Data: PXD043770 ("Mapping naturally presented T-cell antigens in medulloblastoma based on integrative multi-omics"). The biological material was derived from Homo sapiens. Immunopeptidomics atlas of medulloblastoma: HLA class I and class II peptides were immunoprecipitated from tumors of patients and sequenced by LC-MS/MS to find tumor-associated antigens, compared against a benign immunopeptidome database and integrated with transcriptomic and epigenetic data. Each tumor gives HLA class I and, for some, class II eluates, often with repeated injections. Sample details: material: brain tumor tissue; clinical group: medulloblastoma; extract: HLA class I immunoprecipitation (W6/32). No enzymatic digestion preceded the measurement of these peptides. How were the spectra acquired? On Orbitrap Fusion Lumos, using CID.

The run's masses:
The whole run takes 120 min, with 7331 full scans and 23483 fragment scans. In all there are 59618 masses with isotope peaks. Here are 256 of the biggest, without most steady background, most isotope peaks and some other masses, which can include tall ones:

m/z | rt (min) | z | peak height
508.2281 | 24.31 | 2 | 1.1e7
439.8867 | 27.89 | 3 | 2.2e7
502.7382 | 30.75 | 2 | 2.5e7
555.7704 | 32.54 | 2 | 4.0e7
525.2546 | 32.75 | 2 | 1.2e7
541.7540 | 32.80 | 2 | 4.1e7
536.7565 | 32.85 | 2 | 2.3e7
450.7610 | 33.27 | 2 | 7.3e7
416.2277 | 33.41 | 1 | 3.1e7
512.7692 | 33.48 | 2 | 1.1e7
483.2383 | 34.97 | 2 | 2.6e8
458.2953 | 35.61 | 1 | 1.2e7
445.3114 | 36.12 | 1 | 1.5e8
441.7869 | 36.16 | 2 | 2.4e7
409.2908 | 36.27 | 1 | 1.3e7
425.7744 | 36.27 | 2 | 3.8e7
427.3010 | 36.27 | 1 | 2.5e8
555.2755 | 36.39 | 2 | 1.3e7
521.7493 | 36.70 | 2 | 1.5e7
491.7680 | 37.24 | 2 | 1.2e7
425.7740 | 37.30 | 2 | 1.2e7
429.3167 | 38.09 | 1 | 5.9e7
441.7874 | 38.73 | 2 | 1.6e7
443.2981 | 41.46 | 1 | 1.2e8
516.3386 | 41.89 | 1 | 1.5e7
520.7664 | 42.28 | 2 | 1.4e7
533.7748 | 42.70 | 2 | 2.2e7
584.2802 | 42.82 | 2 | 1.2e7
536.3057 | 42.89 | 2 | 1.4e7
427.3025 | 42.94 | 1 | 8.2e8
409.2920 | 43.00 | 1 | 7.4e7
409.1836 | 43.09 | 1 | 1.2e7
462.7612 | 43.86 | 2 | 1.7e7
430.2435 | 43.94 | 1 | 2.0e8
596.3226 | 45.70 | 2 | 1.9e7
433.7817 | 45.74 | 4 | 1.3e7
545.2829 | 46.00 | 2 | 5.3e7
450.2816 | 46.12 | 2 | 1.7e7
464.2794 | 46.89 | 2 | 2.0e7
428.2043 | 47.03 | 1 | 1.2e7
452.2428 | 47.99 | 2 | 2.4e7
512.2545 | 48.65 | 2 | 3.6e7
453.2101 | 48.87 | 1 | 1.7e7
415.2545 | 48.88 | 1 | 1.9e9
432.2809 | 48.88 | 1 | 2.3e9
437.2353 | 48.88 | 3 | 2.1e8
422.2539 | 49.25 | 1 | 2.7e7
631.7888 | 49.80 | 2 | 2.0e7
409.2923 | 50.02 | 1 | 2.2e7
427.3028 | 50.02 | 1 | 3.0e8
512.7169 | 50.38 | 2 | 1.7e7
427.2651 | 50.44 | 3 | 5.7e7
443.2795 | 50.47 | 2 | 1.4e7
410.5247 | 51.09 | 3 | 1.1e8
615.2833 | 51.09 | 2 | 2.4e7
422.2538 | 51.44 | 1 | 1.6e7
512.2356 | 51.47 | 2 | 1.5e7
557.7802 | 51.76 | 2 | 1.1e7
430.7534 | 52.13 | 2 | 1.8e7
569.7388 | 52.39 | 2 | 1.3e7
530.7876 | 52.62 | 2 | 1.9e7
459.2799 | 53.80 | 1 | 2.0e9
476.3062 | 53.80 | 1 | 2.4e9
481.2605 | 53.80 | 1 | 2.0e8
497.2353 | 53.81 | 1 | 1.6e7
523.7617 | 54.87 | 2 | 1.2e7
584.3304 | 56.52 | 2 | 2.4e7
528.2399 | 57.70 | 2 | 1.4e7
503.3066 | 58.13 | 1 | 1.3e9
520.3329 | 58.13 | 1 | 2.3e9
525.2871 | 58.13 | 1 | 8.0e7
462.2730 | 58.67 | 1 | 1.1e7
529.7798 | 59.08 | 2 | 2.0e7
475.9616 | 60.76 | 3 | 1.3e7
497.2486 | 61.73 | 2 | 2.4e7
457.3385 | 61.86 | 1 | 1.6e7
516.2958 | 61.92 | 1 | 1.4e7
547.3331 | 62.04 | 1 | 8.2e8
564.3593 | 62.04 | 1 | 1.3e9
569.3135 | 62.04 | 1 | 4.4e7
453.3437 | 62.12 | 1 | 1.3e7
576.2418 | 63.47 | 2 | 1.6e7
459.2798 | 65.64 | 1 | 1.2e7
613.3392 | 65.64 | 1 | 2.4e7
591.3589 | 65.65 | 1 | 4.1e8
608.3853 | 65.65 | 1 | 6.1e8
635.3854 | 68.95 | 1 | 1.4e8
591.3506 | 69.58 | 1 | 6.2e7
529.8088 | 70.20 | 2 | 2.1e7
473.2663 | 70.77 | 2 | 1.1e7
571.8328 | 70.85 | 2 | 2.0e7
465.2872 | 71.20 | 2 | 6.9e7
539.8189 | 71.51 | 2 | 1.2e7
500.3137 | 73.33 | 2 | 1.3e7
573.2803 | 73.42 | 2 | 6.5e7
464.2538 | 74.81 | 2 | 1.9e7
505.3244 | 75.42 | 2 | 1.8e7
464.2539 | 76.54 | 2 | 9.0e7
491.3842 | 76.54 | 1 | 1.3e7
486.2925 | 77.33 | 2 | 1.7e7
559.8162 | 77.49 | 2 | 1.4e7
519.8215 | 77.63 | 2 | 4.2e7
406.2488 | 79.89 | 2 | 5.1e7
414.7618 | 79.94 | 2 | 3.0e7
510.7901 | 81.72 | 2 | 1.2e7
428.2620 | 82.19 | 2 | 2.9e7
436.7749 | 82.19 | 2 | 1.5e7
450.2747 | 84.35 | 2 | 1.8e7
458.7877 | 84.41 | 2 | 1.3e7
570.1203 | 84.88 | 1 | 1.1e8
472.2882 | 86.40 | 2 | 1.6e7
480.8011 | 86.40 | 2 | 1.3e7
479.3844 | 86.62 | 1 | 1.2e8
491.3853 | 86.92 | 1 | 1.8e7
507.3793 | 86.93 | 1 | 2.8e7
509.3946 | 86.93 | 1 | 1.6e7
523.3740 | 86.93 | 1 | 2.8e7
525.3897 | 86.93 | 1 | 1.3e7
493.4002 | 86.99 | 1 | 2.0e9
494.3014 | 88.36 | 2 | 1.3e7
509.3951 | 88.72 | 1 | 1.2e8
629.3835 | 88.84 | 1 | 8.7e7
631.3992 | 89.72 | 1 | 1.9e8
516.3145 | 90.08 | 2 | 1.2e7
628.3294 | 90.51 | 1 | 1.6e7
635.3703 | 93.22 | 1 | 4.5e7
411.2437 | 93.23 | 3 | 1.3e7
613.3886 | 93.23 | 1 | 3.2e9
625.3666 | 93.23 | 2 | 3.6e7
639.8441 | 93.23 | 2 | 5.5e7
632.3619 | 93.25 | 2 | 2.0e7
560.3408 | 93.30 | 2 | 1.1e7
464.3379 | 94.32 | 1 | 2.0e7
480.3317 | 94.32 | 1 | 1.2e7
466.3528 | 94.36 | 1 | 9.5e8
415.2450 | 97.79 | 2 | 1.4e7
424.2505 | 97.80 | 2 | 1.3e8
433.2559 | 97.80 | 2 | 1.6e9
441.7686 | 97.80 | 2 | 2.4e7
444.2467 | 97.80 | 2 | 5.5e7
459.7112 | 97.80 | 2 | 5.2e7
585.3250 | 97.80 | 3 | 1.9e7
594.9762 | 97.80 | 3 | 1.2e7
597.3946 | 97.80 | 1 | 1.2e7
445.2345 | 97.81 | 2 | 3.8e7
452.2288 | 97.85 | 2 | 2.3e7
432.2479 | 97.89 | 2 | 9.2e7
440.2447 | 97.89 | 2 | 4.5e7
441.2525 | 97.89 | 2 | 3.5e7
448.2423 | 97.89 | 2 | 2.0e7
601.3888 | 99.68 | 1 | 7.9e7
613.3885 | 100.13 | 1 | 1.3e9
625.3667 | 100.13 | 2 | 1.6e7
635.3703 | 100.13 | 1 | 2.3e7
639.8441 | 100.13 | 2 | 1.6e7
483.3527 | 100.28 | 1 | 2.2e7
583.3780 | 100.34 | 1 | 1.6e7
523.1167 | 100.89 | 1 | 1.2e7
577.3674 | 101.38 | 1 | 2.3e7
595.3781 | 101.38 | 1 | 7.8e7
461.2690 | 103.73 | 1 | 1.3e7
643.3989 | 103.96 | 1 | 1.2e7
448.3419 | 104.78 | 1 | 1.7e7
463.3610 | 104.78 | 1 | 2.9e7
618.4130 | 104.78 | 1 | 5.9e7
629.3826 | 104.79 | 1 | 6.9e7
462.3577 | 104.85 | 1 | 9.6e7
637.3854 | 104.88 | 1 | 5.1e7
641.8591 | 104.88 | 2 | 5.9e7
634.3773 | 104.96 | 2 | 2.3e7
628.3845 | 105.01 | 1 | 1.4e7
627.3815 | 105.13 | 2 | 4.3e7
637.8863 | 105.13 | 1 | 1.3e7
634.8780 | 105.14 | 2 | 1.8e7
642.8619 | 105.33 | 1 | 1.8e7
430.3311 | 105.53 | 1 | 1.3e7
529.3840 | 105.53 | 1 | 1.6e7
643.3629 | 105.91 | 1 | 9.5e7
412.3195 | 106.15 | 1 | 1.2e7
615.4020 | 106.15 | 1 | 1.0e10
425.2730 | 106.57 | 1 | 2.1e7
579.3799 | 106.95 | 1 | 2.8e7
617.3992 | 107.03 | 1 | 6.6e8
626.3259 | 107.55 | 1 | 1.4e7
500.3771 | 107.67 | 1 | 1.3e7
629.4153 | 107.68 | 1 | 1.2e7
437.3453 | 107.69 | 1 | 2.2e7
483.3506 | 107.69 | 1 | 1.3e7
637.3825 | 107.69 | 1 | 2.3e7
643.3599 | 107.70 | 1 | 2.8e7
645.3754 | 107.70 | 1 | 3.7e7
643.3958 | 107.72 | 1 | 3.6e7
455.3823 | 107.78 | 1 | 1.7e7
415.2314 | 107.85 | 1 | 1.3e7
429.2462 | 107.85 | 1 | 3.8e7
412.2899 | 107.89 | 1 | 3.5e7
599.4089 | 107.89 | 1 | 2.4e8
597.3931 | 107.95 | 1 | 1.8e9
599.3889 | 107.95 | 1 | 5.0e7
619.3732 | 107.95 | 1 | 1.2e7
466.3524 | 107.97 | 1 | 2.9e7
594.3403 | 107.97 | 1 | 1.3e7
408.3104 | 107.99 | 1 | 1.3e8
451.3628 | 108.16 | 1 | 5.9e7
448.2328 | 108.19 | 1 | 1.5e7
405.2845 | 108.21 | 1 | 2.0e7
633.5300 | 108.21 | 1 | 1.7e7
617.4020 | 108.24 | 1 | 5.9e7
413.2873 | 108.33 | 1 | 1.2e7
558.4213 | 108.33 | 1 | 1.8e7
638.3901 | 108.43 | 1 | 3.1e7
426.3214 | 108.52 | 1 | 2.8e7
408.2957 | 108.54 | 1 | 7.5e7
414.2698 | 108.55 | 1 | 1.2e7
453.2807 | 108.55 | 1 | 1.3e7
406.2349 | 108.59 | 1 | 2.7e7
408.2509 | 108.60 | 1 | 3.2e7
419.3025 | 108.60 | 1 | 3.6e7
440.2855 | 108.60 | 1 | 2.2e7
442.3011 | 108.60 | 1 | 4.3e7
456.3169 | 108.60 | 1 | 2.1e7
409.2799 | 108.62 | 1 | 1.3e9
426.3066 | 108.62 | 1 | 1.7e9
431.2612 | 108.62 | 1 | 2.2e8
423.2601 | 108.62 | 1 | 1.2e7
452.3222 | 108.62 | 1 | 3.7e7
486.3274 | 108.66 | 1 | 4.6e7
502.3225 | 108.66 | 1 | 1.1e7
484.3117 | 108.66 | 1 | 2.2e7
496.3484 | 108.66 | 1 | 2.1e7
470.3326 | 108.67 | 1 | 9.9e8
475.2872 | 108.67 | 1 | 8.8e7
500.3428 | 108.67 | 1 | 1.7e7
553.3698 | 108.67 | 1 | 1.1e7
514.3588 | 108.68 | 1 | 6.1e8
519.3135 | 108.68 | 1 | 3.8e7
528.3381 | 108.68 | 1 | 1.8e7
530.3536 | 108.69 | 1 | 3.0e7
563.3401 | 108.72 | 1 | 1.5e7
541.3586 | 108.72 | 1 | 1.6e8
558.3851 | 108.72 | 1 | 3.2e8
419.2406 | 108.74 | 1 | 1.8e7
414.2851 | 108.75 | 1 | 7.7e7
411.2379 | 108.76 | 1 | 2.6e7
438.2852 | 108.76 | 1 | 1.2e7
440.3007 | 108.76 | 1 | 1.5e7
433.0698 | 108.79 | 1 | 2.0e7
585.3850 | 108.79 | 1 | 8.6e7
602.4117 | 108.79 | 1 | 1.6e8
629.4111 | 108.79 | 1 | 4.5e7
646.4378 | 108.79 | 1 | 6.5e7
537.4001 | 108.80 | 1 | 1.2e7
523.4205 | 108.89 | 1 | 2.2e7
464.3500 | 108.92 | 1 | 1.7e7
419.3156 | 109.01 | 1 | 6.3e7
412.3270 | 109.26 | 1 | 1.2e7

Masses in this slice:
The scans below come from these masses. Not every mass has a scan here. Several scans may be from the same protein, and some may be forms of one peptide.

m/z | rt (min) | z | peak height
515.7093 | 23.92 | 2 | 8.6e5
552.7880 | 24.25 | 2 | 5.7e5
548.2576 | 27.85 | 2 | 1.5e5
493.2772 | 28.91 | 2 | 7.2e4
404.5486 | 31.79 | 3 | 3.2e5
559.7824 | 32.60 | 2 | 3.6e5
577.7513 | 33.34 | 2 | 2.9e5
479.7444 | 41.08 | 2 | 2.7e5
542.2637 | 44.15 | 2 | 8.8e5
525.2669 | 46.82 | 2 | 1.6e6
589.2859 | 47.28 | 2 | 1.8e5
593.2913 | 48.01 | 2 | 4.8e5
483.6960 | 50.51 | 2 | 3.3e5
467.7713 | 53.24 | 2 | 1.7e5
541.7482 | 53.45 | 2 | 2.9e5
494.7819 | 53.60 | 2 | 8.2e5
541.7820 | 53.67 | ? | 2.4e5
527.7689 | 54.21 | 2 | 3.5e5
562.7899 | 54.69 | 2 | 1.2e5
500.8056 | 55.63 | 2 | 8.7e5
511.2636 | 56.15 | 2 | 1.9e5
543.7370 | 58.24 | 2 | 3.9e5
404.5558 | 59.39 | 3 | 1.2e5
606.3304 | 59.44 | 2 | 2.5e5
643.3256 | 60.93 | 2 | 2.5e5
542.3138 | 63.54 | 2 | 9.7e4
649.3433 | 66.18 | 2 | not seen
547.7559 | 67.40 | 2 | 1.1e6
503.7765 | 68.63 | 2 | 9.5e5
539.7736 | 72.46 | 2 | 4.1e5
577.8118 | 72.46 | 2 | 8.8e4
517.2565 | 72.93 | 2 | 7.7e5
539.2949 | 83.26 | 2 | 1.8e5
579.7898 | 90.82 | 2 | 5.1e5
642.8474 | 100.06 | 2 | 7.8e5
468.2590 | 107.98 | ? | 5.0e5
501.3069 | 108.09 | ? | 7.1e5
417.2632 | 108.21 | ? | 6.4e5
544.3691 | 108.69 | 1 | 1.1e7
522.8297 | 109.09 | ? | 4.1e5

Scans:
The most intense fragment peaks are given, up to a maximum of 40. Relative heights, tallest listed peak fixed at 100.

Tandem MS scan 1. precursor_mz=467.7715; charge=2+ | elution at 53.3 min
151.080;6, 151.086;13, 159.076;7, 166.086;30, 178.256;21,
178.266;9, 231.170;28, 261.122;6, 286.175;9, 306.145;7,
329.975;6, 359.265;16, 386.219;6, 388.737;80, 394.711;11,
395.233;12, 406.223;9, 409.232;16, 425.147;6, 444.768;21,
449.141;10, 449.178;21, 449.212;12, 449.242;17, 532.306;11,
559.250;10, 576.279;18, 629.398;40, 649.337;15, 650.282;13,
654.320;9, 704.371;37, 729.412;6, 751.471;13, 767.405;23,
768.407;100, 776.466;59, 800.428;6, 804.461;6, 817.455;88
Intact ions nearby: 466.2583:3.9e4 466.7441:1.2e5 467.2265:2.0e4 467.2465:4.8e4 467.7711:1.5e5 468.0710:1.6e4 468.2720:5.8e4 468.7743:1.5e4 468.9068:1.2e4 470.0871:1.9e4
Fragment assignments:
- 159.08: b2
- 231.17: y2
- 306.15: b3
- 359.27: y3
- 388.74: y7²⁺
- 409.23: b8²⁺
- 559.25: b6-NH3
- 576.28: b6
- 629.40: y6
- 704.37: b7
- 776.47: y7
- 800.43: b8-NH3
- 817.46: b8
Proposed sequence: SAFGNVKLV (0.98)

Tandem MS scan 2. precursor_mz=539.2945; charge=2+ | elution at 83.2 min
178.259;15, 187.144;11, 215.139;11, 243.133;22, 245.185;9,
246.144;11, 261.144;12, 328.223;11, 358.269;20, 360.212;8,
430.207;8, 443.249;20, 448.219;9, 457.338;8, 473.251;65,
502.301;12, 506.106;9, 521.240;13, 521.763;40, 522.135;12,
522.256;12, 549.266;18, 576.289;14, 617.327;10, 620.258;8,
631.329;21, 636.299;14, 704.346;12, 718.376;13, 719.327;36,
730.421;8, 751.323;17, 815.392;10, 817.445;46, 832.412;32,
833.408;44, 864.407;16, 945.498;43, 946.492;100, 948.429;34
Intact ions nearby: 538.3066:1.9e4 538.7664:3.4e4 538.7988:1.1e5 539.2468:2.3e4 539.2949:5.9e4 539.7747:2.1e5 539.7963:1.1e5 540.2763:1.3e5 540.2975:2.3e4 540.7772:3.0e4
Fragment assignments:
- 243.13: y2-H2O
- 261.14: y2
- 360.21: y3
- 443.25: y4-H2O
- 502.30: b4
- 576.29: y5
- 617.33: b5
- 704.35: y6
- 718.38: b6
- 817.45: b7
- 946.49: b8
Proposed sequence: FLLQDTVEL (0.99)

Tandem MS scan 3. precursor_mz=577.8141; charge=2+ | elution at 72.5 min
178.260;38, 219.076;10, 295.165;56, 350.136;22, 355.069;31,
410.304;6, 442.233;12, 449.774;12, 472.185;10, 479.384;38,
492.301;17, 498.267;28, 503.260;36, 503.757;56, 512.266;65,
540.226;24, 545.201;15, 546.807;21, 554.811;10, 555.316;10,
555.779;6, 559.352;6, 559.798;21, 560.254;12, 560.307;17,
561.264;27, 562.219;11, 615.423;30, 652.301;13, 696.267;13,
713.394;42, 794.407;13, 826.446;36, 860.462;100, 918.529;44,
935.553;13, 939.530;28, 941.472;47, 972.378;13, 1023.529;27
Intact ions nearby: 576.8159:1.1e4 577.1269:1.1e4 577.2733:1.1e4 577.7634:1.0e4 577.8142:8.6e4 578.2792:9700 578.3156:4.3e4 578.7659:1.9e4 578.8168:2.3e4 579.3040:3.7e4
Fragment assignments:
- 295.17: y2
- 442.23: y3
- 503.26: b8-H2O²⁺
- 503.76: b8-NH3²⁺
- 512.27: b8²⁺
- 555.32: y4
- 713.39: b6
- 826.45: y6
- 860.46: b7
- 939.53: y7
- 1023.53: b8
Proposed sequence: NTIDRIFYL (0.98)

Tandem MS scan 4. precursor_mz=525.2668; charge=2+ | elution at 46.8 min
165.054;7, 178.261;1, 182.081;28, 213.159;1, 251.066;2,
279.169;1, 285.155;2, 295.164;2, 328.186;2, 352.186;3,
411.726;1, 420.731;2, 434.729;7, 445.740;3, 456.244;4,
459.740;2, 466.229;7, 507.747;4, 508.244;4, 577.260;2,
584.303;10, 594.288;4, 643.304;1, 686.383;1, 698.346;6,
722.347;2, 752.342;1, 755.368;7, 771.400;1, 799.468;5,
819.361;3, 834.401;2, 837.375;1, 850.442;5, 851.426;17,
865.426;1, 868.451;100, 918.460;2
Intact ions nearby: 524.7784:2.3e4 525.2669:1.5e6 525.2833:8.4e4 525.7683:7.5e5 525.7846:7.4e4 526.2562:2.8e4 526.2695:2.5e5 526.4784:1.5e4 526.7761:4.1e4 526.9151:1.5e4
Fragment assignments:
- 182.08: y1
- 213.16: b2
- 285.16: int(NGL)
- 295.16: y2
- 328.19: b3
- 352.19: y3
- 456.24: b4
- 466.23: y4
- 577.26: y5-NH3
- 584.30: b5
- 594.29: y5
- 698.35: b6
- 722.35: y6
- 755.37: b7
- 819.36: y7-H2O
- 837.38: y7
- 850.44: b8-H2O
- 851.43: b8-NH3
- 868.45: b8
Proposed sequence: VIDQQNGLY (0.99)

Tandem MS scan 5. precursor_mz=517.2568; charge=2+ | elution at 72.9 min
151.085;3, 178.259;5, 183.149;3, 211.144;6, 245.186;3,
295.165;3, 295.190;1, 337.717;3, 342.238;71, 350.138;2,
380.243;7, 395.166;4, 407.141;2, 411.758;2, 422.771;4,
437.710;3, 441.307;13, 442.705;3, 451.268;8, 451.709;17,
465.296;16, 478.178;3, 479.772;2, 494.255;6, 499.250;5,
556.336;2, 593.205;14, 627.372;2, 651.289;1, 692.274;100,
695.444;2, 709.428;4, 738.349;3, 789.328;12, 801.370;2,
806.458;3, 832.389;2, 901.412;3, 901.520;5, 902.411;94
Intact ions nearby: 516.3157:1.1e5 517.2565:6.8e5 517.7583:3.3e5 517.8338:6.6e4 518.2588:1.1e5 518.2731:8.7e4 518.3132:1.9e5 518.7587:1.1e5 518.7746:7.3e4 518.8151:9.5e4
Fragment assignments:
- 183.15: int(PL-CO)
- 211.14: int(PL)
- 245.19: y2
- 342.24: y3
- 441.31: y4
- 593.21: b6
- 692.27: b7
- 789.33: b8
- 902.41: b9
Proposed sequence: SSMCSPVPLL (0.90)

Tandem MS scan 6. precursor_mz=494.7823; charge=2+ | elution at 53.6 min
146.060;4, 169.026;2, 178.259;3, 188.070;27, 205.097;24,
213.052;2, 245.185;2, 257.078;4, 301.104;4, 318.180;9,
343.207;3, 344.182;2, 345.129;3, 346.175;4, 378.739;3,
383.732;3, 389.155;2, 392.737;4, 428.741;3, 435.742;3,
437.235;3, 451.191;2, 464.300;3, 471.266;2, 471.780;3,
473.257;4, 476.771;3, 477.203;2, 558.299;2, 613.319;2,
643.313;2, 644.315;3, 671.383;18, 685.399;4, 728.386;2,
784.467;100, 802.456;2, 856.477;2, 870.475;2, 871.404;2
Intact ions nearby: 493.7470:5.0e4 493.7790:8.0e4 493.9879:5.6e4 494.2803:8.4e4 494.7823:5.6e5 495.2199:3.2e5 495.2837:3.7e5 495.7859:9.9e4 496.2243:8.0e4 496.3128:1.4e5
Fragment assignments:
- 205.10: y1
- 318.18: y2
- 343.21: b3
- 383.73: b8-H2O²⁺
- 392.74: b8²⁺
- 471.27: b5
- 558.30: b6
- 671.38: b7
- 784.47: b8
- 802.46: y7
Proposed sequence: VSRAGSLLW (0.98)

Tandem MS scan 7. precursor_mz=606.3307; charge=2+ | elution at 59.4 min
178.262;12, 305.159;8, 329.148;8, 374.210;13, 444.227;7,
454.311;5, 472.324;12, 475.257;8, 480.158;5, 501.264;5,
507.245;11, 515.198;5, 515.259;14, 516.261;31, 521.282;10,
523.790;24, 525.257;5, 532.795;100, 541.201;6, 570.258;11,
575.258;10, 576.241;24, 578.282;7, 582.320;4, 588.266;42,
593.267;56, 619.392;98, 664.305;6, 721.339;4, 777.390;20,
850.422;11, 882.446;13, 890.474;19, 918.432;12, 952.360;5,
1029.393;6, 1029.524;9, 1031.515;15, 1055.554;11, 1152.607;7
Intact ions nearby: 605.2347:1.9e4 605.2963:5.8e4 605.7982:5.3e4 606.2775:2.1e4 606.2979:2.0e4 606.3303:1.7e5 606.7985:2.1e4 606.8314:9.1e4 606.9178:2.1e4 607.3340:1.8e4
Fragment assignments:
- 305.16: y2-NH3
- 454.31: int(ALIR)
- 523.79: b9²⁺
- 575.26: b5-H2O
- 576.24: b5-NH3
- 593.27: b5
- 619.39: y5
- 664.31: b6
- 777.39: b7
- 890.47: b8
- 1055.55: y9
Proposed sequence: RSFSDALIRF (0.99)

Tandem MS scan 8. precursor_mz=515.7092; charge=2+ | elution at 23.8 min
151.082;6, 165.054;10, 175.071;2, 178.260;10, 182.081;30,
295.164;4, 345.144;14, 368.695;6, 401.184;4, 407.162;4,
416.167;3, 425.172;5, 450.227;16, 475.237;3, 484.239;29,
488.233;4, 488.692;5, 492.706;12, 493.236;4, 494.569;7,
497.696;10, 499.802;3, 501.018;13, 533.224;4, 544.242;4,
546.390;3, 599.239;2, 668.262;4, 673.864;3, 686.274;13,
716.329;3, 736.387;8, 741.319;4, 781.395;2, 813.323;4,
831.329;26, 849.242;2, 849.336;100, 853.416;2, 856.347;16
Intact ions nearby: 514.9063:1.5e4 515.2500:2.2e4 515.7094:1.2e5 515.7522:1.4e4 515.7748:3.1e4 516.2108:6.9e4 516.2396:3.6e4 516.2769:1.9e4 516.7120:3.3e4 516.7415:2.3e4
Fragment assignments:
- 175.07: b2
- 182.08: y1
- 345.14: y2
- 416.17: b8-H2O²⁺
- 425.17: b8²⁺
- 533.22: y4
- 599.24: b6
- 668.26: b7-H2O
- 686.27: b7
- 741.32: y6
- 831.33: b8-H2O
- 849.34: b8
- 856.35: y7
Proposed sequence: SSDAHTSYY (0.99)

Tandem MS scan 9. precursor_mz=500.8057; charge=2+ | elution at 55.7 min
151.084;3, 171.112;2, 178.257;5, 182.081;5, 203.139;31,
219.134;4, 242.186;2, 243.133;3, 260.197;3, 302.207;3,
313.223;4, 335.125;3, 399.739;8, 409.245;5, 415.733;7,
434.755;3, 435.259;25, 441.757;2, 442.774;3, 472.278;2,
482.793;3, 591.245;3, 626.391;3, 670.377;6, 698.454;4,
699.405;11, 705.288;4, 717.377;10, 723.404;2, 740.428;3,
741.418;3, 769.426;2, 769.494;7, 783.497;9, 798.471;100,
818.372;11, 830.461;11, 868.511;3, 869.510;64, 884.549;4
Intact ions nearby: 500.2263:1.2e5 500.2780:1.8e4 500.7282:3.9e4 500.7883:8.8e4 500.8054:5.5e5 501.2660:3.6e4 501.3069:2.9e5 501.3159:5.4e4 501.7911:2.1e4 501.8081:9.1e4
Fragment assignments:
- 203.14: y2
- 242.19: b2
- 302.21: y3
- 399.74: b7²⁺
- 435.26: b8²⁺
- 472.28: b4
- 699.41: b6
- 741.42: y7-H2O
- 798.47: b7
- 869.51: b8
Proposed sequence: KLTENLVAL (0.99)
Further peaks fit a co-eluting peptide: GLIDKVNEL, 2+, precursor 500.79. Ions: b2 171.11, b6 626.39, y6 717.38, b7 740.43, y7 830.46

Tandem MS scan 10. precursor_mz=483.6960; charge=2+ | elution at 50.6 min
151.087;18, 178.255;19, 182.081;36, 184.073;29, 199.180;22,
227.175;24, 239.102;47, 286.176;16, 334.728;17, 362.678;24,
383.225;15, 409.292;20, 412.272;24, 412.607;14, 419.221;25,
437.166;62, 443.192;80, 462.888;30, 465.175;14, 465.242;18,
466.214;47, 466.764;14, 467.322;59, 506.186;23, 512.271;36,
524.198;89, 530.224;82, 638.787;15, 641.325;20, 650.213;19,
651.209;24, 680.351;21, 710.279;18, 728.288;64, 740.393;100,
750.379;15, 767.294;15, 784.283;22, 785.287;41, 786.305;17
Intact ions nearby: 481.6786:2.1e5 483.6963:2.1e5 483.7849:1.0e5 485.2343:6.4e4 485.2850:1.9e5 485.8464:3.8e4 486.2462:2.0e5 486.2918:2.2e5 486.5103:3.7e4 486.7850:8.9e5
Fragment assignments:
- 182.08: y1
- 239.10: y2
- 437.17: b4
- 443.19: y4
- 506.19: b5-H2O
- 524.20: b5
- 530.22: y5
- 710.28: b7-H2O
- 728.29: b7
- 767.29: b8-H2O
Proposed sequence: YSDASGFGY (0.98)

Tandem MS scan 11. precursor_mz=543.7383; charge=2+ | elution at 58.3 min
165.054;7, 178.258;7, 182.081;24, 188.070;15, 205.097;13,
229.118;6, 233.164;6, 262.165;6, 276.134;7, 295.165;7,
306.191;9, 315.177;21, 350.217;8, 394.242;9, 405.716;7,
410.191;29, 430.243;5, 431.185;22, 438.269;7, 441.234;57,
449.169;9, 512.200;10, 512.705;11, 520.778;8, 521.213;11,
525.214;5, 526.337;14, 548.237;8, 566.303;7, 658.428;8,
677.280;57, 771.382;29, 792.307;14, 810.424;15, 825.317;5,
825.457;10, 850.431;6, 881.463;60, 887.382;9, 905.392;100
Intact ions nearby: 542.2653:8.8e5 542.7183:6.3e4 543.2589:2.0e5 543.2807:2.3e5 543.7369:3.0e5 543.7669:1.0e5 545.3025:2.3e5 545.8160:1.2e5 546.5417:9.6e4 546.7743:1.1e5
Fragment assignments:
- 182.08: y1
- 295.17: y2
- 410.19: y3
- 449.17: b4
- 548.24: b5
- 677.28: b6
- 792.31: b7
- 887.38: b8-H2O
- 905.39: b8
Proposed sequence: VSDM(+15.99)VEDLY (0.98)

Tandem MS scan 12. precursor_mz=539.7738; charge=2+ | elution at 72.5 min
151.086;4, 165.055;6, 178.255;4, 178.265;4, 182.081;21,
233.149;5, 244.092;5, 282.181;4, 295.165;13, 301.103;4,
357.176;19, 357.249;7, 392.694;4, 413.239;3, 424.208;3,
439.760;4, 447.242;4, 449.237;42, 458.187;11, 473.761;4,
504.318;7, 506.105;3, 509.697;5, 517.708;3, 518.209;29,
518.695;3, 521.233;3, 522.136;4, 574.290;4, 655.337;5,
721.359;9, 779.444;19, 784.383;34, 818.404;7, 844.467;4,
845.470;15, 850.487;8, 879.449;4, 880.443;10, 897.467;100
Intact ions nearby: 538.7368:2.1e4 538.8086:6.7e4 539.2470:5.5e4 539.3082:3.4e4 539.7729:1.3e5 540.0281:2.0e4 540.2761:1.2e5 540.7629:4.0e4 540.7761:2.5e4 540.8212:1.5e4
Fragment assignments:
- 182.08: y1
- 244.09: int(NE)
- 295.17: y2
- 357.18: int(INE)
- 413.24: int(ADLI)
- 424.21: y3
- 655.34: b6
- 784.38: b7
- 879.45: y7
- 880.44: b8-NH3
- 897.47: b8
Proposed sequence: QADLINELY (0.75); QGLNIEELY (0.20)

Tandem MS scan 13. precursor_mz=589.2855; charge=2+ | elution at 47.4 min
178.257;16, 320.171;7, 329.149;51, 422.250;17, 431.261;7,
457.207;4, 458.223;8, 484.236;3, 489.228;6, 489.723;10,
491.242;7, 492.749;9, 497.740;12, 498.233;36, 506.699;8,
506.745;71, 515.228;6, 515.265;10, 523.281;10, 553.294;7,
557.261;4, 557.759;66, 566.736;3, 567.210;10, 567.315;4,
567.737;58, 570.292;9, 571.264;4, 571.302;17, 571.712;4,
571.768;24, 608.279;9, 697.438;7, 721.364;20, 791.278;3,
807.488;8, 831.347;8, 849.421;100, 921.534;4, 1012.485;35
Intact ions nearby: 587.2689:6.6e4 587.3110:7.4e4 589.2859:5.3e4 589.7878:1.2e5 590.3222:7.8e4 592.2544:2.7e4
Fragment assignments:
- 320.17: b2
- 329.15: y2
- 457.21: y3
- 497.74: b8-H2O²⁺
- 498.23: b8-NH3²⁺
- 506.75: b8²⁺
- 570.29: y4
- 608.28: b5
- 721.36: b6
- 849.42: b7
- 1012.49: b8
Proposed sequence: YRSSNLQYF (0.99)

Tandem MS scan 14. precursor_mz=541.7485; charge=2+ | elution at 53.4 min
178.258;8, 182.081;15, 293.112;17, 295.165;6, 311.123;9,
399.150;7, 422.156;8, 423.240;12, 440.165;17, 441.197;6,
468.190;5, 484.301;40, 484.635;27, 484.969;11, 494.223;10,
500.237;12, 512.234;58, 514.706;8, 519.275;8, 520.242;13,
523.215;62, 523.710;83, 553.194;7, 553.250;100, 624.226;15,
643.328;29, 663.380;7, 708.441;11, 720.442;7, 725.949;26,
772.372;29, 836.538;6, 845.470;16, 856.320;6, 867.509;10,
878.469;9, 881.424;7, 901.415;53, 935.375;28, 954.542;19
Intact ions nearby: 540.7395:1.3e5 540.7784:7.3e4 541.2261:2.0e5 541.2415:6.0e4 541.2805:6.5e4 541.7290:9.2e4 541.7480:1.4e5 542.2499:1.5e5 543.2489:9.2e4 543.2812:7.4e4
Fragment assignments:
- 182.08: y1
- 293.11: y2-H2O
- 311.12: y2
- 422.16: y3-H2O
- 440.17: y3
- 512.23: b5-H2O
- 553.25: y4
- 643.33: b6
- 772.37: b7
- 901.42: b8
Proposed sequence: LTEGELEEY (0.99)

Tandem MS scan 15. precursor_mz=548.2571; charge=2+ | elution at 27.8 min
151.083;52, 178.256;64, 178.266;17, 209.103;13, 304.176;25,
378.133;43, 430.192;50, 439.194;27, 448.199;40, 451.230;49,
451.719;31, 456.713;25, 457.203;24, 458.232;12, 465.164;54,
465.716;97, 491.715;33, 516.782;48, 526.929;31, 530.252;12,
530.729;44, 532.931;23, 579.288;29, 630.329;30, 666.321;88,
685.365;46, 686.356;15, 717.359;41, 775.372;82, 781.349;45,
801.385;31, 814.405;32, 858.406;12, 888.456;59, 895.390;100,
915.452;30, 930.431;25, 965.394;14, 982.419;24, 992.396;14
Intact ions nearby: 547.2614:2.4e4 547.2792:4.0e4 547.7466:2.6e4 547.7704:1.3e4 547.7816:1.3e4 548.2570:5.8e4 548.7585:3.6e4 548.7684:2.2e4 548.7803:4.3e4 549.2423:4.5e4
Fragment assignments:
- 430.19: b4
- 439.19: y7-H2O²⁺
- 448.20: y7²⁺
- 451.23: y3
- 456.71: b8-H2O²⁺
- 457.20: b8-NH3²⁺
- 465.72: b8²⁺
- 491.72: y8²⁺
- 579.29: y4
- 666.32: y5
- 781.35: y6
- 801.39: b7
- 895.39: y7
- 930.43: b8
- 965.39: y8-NH3
- 982.42: y8
Proposed sequence: LSNDSQREF (0.99)

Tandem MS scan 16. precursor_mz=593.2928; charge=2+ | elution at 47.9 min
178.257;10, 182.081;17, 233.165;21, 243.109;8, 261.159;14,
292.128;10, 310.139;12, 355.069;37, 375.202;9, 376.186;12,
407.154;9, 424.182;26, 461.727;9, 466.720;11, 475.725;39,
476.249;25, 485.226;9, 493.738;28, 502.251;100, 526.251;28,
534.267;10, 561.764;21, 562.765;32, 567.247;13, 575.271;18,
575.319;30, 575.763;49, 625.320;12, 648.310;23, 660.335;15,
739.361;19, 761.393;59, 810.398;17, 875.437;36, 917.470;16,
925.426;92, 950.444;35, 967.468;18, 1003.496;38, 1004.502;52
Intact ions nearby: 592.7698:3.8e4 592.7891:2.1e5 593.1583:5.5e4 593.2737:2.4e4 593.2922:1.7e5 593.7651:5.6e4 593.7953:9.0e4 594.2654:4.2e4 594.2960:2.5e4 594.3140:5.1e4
Fragment assignments:
- 182.08: y1
- 233.17: a2
- 261.16: b2
- 376.19: b3
- 526.25: y4
- 625.32: y5
- 660.34: b6
- 739.36: y6
- 810.40: y7
- 917.47: b8
- 925.43: y8
- 1004.50: b9
Proposed sequence: FLDANVKESY (0.99)
Further peaks fit a co-eluting peptide: RTEFNLNQY, 2+, precursor 592.79. Ions: y2 310.14, y3 424.18, b4 534.27, b5 648.31, b6 761.39, b7 875.44, b8 1003.50

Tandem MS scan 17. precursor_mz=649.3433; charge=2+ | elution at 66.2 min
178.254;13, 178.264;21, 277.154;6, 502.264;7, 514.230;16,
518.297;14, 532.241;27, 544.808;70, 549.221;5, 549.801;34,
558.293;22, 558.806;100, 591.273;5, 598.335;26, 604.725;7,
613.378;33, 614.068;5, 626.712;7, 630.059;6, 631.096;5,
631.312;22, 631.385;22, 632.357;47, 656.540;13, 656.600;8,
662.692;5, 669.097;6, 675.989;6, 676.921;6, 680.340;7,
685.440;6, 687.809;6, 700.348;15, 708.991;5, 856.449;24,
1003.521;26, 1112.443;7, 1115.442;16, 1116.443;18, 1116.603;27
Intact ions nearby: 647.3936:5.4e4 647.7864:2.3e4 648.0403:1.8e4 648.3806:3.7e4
Fragment assignments:
- 277.15: y2-H2O
- 502.26: b8²⁺
- 549.80: b9-H2O²⁺
- 558.81: b9²⁺
- 598.34: y4
- 700.35: b6
- 856.45: b7
- 1003.52: b8
- 1116.60: b9
Proposed sequence: LTDEQIRFLY (0.70)

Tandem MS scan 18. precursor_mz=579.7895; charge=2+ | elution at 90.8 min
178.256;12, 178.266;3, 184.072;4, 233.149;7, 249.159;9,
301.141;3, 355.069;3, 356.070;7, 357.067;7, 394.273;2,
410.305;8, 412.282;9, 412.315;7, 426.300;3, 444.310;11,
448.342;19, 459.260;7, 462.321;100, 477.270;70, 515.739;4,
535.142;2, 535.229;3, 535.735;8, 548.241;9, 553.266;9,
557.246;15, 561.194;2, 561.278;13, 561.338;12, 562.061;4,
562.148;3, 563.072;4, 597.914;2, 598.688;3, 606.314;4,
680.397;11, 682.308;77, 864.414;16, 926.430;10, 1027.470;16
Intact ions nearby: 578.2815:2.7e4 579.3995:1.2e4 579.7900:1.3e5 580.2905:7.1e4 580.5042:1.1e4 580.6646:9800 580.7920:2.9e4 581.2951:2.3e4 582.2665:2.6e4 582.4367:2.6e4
Fragment assignments:
- 233.15: y2
- 249.16: a2
- 459.26: y4-H2O
- 477.27: y4
- 553.27: b4
- 606.31: y5
- 682.31: b5
- 864.41: y7-H2O
- 926.43: b7
- 1027.47: b8
Proposed sequence: YIFEEPFTI (0.99)

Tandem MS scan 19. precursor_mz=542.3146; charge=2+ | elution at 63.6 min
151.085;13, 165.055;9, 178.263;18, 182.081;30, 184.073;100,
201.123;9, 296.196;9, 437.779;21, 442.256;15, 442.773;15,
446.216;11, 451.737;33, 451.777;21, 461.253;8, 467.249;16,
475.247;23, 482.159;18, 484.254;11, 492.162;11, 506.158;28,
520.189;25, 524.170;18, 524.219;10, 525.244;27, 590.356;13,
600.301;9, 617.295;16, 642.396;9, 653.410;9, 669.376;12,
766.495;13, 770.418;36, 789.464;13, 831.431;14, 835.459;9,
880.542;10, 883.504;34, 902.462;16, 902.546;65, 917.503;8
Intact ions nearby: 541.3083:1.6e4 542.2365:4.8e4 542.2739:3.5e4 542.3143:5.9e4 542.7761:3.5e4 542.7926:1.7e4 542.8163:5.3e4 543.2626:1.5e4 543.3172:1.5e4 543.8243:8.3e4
Fragment assignments:
- 182.08: y1
- 201.12: b2
- 296.20: b3-H2O
- 442.26: y7²⁺
- 442.77: b8-H2O²⁺
- 451.78: b8²⁺
- 642.40: b6
- 669.38: y5
- 770.42: y6
- 789.46: b7
- 883.50: y7
- 902.55: b8
Proposed sequence: VTITARFLY (0.99)

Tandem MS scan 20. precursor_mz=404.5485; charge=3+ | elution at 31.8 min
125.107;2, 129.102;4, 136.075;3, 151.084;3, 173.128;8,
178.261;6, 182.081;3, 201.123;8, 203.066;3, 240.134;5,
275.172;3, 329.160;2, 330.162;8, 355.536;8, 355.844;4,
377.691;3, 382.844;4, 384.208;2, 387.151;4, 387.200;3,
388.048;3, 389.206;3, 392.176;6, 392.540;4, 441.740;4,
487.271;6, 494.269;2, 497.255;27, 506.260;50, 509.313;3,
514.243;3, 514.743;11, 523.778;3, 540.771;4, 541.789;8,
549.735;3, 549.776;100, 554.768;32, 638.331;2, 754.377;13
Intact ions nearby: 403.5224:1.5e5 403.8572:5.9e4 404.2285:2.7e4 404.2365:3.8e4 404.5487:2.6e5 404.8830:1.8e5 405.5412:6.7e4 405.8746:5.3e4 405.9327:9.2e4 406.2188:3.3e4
Fragment assignments:
- 136.08: Y immonium
- 173.13: a2
- 182.08: y1
- 201.12: b2
- 330.16: b3
- 377.69: y6²⁺
- 441.74: y7²⁺
- 497.26: y8-H2O²⁺
- 506.26: y8²⁺
- 540.77: y9-H2O²⁺
- 549.78: y9²⁺
- 754.38: y6
Proposed sequence: LSEKPPYSKY (0.99)

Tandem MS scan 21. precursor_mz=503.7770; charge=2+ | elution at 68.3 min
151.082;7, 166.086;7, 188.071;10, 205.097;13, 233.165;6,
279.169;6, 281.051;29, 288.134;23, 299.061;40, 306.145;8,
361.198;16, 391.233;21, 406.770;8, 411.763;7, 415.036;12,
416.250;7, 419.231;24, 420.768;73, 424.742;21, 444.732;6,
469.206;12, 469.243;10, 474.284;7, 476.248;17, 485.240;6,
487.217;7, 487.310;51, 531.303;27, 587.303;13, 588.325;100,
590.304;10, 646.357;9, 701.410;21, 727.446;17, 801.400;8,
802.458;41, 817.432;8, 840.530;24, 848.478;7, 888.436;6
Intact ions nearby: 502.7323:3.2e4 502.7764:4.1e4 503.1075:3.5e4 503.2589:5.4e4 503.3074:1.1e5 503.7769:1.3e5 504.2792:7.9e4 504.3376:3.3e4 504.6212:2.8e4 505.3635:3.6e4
Fragment assignments:
- 205.10: y1
- 288.13: b3-H2O
- 306.15: b3
- 361.20: y2
- 391.23: a4
- 419.23: b4
- 424.74: y7²⁺
- 474.28: y3
- 476.25: b5
- 531.30: y4
- 588.33: y5
- 646.36: b7
- 701.41: y6
- 802.46: b8
- 848.48: y7
Proposed sequence: ASFIGGIRW (0.99)

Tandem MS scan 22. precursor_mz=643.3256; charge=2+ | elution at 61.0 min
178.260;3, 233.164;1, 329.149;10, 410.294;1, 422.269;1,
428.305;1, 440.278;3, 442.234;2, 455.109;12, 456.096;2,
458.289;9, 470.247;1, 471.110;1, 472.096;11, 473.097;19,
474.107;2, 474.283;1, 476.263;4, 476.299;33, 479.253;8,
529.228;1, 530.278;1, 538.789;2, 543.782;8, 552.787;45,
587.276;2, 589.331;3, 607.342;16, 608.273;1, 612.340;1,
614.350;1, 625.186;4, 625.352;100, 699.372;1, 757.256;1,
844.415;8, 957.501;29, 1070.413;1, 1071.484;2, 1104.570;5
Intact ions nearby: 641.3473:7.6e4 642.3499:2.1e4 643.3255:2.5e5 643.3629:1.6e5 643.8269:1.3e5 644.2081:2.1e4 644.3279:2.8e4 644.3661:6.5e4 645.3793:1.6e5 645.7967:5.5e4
Fragment assignments:
- 329.15: y2
- 442.23: y3
- 470.25: b9-H2O²⁺
- 479.25: b9²⁺
- 543.78: b10-H2O²⁺
- 552.79: b10²⁺
- 587.28: b5
- 612.34: y5
- 699.37: y6
- 844.42: b8
- 957.50: b9
- 1104.57: b10
Proposed sequence: RTEAESGLLFY (0.99)

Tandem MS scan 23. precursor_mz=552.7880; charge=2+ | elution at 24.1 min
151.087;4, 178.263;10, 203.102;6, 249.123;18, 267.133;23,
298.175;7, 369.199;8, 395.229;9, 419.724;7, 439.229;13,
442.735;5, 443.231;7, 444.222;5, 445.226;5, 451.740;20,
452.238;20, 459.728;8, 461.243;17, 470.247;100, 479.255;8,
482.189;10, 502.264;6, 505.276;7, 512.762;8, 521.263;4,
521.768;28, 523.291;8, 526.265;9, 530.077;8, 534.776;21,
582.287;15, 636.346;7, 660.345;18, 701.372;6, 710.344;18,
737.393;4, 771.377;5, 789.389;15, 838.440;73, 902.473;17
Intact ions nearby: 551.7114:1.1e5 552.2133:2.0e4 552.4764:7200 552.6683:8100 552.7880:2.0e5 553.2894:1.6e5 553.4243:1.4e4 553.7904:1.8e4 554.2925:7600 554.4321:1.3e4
Fragment assignments:
- 203.10: b2
- 249.12: y2-H2O
- 267.13: y2
- 298.18: b3-H2O
- 395.23: y3
- 419.72: b7²⁺
- 442.74: y7-H2O²⁺
- 445.23: b4
- 451.74: y7²⁺
- 452.24: y7²⁺ isotope
- 461.24: b8-H2O²⁺
- 470.25: b8²⁺
- 502.26: y8²⁺
- 505.28: y4-H2O
- 523.29: y4
- 582.29: b5
- 660.35: y5
- 710.34: b6
- 771.38: y6-H2O
- 789.39: y6
- 838.44: b7
- 902.47: y7
Proposed sequence: TTLEHQKTF (0.99)

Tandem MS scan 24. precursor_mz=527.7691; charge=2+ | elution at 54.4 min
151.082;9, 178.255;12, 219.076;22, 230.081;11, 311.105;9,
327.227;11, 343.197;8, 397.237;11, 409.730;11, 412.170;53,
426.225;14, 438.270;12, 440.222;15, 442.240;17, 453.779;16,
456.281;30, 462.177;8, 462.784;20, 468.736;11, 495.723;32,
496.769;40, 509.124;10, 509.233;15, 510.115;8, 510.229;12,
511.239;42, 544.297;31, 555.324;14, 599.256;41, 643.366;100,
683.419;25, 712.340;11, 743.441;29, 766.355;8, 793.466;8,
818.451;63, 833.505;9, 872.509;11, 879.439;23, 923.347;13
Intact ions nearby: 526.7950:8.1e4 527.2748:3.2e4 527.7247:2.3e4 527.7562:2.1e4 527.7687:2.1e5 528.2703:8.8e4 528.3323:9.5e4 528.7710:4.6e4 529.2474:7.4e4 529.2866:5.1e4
Fragment assignments:
- 412.17: y3
- 511.24: y4
- 544.30: b5
- 643.37: b6
Proposed sequence: LTETVVTEY (0.25)

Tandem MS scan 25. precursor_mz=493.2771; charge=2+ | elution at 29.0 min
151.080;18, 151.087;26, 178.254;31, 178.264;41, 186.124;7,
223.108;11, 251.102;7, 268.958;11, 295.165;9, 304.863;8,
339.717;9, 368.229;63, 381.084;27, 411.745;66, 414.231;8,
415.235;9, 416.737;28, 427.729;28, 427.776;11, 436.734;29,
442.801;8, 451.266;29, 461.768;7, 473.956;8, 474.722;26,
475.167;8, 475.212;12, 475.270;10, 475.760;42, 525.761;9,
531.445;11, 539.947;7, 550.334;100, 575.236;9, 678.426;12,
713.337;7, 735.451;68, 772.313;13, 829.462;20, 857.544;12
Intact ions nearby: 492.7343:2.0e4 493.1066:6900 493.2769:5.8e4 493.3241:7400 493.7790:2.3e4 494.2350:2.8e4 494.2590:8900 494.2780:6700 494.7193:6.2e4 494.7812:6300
Fragment assignments:
- 186.12: int(GK)
- 223.11: a2
- 251.10: b2
- 295.17: y2
- 339.72: y5²⁺
- 368.23: y6²⁺
- 411.75: y7²⁺
- 427.73: b7²⁺
- 451.27: y3
- 550.33: y4
- 678.43: y5
- 735.45: y6
Proposed sequence: YSGKVRYI (0.99)

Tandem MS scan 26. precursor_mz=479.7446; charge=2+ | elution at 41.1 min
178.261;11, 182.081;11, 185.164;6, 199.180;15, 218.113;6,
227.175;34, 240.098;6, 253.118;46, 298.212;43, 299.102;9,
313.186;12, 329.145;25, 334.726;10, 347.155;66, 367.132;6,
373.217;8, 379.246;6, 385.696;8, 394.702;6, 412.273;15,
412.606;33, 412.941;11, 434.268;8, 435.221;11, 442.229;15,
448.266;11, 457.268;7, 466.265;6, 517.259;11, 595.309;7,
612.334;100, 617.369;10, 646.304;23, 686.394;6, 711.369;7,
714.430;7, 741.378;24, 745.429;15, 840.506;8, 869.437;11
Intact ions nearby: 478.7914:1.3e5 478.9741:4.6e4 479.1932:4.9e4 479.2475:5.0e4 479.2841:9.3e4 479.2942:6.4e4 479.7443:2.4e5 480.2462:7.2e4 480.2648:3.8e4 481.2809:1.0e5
Fragment assignments:
- 218.11: y2
- 313.19: b3
- 329.15: y3-H2O
- 347.16: y3
- 442.23: b4
- 517.26: y5
- 595.31: b6-NH3
- 612.33: b6
- 646.30: y6
- 741.38: b7
- 869.44: b8
Proposed sequence: ALQEGLEQA (0.99)

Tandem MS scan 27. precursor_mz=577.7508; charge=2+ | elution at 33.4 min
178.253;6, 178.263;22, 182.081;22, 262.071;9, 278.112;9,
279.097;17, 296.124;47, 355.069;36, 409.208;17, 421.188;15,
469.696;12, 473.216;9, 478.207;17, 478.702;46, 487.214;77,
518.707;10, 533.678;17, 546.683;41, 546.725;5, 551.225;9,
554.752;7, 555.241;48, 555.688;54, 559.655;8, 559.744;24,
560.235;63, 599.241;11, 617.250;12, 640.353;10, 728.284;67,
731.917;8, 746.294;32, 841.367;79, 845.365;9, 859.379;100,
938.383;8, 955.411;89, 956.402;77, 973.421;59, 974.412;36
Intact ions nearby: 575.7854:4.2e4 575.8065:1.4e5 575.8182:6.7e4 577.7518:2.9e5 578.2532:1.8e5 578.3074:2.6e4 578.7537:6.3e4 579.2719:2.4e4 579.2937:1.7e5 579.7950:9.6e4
Fragment assignments:
- 182.08: y1
- 278.11: y2-H2O
- 279.10: y2-NH3
- 296.12: y2
- 409.21: y3
- 421.19: b7-H2O²⁺
- 478.21: b8-H2O²⁺
- 478.70: b8-NH3²⁺
- 487.21: b8²⁺
- 599.24: b5-H2O
- 617.25: b5
- 728.28: b6-H2O
- 746.29: b6
- 841.37: b7-H2O
- 859.38: b7
- 955.41: b8-H2O
- 956.40: b8-NH3
- 973.42: b8
Proposed sequence: ESDREELNY (0.90)

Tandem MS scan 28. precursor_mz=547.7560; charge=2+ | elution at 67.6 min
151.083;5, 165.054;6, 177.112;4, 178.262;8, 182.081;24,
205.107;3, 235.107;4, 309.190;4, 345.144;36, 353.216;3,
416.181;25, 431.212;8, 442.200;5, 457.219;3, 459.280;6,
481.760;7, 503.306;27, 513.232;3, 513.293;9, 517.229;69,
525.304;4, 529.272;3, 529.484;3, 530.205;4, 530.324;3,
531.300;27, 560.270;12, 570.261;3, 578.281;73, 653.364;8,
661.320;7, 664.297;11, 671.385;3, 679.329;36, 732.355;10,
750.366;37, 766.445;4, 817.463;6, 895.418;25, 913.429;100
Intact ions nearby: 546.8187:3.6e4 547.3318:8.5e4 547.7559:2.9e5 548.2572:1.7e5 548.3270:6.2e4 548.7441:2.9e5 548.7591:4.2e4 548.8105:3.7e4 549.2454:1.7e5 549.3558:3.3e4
Fragment assignments:
- 182.08: y1
- 235.11: int(AY)
- 345.14: y2
- 416.18: y3
- 431.21: b4
- 517.23: y4
- 560.27: b5-H2O
- 578.28: b5
- 661.32: b6-H2O
- 664.30: y5
- 679.33: b6
- 732.36: b7-H2O
- 750.37: b7
- 895.42: b8-H2O
- 913.43: b8
Proposed sequence: LTDTFTAYY (0.99)

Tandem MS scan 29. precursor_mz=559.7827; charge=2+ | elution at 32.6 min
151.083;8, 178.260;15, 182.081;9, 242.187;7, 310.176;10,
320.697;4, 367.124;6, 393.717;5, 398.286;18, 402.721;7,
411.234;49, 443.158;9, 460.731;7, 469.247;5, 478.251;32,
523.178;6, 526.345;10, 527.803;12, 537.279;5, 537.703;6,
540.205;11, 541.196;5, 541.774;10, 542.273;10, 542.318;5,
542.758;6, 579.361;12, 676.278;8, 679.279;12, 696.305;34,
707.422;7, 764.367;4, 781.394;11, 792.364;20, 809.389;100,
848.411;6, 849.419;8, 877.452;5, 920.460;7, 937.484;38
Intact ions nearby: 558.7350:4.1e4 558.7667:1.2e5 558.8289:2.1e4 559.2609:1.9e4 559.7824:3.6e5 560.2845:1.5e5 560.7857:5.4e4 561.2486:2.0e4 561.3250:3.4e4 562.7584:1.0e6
Fragment assignments:
- 182.08: y1
- 242.19: int(LK)
- 310.18: y2
- 398.29: int(RLK)
- 402.72: y6-NH3²⁺
- 411.23: y6²⁺
- 460.73: b8-NH3²⁺
- 469.25: b8²⁺
- 523.18: b5-NH3
- 526.35: int(QRLK)
- 540.21: b5
- 579.36: y4
- 679.28: b6-NH3
- 696.31: b6
- 707.42: y5
- 781.39: a7
- 792.36: b7-NH3
- 809.39: b7
- 920.46: b8-NH3
- 937.48: b8
Proposed sequence: (-17.03)-QADNQRLKY (0.99)

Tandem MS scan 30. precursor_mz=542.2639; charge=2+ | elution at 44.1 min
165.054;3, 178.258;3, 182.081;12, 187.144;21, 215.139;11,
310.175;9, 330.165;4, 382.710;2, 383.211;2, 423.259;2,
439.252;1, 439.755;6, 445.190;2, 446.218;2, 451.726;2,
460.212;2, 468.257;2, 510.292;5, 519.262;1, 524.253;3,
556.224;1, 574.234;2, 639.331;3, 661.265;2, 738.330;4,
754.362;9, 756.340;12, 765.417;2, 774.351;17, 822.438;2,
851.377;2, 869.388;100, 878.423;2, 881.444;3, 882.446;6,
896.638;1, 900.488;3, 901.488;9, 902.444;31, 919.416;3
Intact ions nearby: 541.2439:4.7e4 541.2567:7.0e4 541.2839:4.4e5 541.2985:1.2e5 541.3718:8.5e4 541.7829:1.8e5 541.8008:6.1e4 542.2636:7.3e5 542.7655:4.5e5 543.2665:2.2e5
Fragment assignments:
- 182.08: y1
- 187.14: a2
- 215.14: b2
- 310.18: y2
- 330.17: b3
- 423.26: y3
- 445.19: b4
- 451.73: b8²⁺
- 510.29: y4
- 556.22: b5-H2O
- 574.23: b5
- 639.33: y5
- 661.27: b6
- 754.36: y6
- 756.34: b7-H2O
- 774.35: b7
- 851.38: y7-H2O
- 869.39: y7
- 902.44: b8
Proposed sequence: TLDDESLKY (0.99)

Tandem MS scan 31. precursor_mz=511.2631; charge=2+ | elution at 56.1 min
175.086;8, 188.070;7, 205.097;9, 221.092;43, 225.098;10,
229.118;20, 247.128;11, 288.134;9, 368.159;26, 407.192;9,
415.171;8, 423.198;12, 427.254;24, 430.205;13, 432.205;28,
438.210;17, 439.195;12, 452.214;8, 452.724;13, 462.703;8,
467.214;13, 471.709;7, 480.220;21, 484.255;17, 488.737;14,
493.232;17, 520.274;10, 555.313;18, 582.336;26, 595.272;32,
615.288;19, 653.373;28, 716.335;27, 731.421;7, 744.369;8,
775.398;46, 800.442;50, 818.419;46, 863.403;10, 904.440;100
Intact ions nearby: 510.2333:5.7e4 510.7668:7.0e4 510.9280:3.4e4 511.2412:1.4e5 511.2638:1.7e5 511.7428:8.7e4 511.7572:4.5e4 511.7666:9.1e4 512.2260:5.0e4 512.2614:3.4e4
Fragment assignments:
- 229.12: y2-H2O
- 247.13: y2
- 427.25: b4
- 467.21: y4
- 555.31: b5
- 595.27: y5
- 775.40: b7
- 904.44: b8
Proposed sequence: LLAEQGYEV (0.99)

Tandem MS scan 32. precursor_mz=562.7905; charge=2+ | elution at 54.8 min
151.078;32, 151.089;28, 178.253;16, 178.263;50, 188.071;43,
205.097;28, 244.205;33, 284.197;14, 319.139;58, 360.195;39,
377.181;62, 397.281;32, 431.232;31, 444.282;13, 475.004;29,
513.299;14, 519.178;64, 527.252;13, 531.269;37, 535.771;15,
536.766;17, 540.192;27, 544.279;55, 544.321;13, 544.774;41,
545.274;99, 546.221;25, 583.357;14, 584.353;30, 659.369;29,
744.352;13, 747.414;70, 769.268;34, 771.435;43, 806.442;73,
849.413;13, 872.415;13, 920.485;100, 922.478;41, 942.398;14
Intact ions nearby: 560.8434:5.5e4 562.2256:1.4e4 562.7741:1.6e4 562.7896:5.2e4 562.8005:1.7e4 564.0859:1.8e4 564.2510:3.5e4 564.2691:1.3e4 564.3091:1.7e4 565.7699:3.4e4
Fragment assignments:
- 205.10: y1
- 319.14: y2
- 444.28: b4
- 659.37: b6
- 806.44: b7
- 920.49: b8
- 922.48: y7
Proposed sequence: TTKINTFNW (0.99)

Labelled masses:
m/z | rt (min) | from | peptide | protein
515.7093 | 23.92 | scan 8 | SSDAHTSYY | SUN2
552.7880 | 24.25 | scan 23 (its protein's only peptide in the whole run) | TTLEHQKTF | EIF3I (rests on one peptide)
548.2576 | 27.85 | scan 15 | LSNDSQREF | CBFA2T2
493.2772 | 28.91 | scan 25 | YSGKVRYI | EIF2AK3
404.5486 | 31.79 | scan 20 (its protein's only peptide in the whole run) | LSEKPPYSKY | PHLDB2 (rests on one peptide)
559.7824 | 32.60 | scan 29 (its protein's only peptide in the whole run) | (-17.03)-QADNQRLKY | NDEL1 (rests on one peptide)
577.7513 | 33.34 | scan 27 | ESDREELNY | CBFA2T2
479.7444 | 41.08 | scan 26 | ALQEGLEQA | EXOC3L1
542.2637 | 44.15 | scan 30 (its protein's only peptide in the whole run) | TLDDESLKY | PROSER2 (rests on one peptide)
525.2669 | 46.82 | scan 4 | VIDQQNGLY | RPA1
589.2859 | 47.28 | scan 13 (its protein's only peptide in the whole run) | YRSSNLQYF | HIP1 (rests on one peptide)
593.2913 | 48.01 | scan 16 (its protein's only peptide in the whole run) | FLDANVKESY | HPS1 (rests on one peptide)
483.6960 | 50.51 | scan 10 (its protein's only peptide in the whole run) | YSDASGFGY | LTBP4 (rests on one peptide)
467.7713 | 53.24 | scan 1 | SAFGNVKLV | RHOBTB3
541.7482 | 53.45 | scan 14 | LTEGELEEY | ADD3
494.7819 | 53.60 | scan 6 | VSRAGSLLW | SUN2
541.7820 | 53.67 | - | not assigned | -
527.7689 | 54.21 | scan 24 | LTETVVTEY (only a guess) | EIF4G2, if the peptide is right
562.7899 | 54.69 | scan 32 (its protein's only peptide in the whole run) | TTKINTFNW | FARP2 (rests on one peptide)
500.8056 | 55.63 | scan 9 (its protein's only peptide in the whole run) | KLTENLVAL | CDK17 (or a close relative) (rests on one peptide)
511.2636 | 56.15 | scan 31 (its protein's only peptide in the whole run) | LLAEQGYEV | SEL1L (rests on one peptide)
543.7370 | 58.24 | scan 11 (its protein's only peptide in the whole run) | VSDM(+15.99)VEDLY | TRANK1 (rests on one peptide)
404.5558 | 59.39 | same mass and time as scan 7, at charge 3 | RSFSDALIRF | EXOC3L1
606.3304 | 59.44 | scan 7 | RSFSDALIRF | EXOC3L1
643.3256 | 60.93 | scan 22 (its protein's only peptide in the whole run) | RTEAESGLLFY | LAMA2 (rests on one peptide)
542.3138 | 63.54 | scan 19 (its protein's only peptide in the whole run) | VTITARFLY | C3 (rests on one peptide)
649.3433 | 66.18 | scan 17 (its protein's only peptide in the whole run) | LTDEQIRFLY (uncertain) | RBM12B, if the peptide is right (rests on one peptide)
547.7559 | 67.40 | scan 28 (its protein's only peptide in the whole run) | LTDTFTAYY | TPGS2 (rests on one peptide)
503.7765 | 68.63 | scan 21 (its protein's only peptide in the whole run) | ASFIGGIRW | SLC35C2 (rests on one peptide)
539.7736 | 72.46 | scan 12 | QADLINELY (uncertain) | USP47, if the peptide is right
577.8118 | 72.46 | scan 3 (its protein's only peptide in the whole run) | NTIDRIFYL | GAB1 (rests on one peptide)
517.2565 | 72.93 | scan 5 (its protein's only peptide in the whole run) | SSMCSPVPLL | VENTXP1 (rests on one peptide)
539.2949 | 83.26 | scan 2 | FLLQDTVEL | EIF4G2
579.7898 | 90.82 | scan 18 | YIFEEPFTI | PFKM
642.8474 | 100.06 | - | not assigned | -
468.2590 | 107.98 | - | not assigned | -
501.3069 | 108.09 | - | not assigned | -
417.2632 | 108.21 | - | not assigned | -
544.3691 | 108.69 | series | probably a PEG-type polymer or detergent, in a series 44.026 Da apart in neutral mass | -
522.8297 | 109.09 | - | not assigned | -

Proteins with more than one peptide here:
- Scans 6 and 8: 2 peptides of SUN domain-containing protein 2 (SUN2, Q9UH99). These scans cover residues 62-70 and 159-167 of its 717 residues.
- Scans 7 and 26: 2 peptides of Exocyst complex component 3-like protein (EXOC3L1, Q86VI1). These scans cover residues 251-259 and 461-470 of its 746 residues.
- Scans 15 and 27: 2 peptides of Protein CBFA2T2 (CBFA2T2, O43439). These scans cover residues 377-385 and 416-424 of its 604 residues.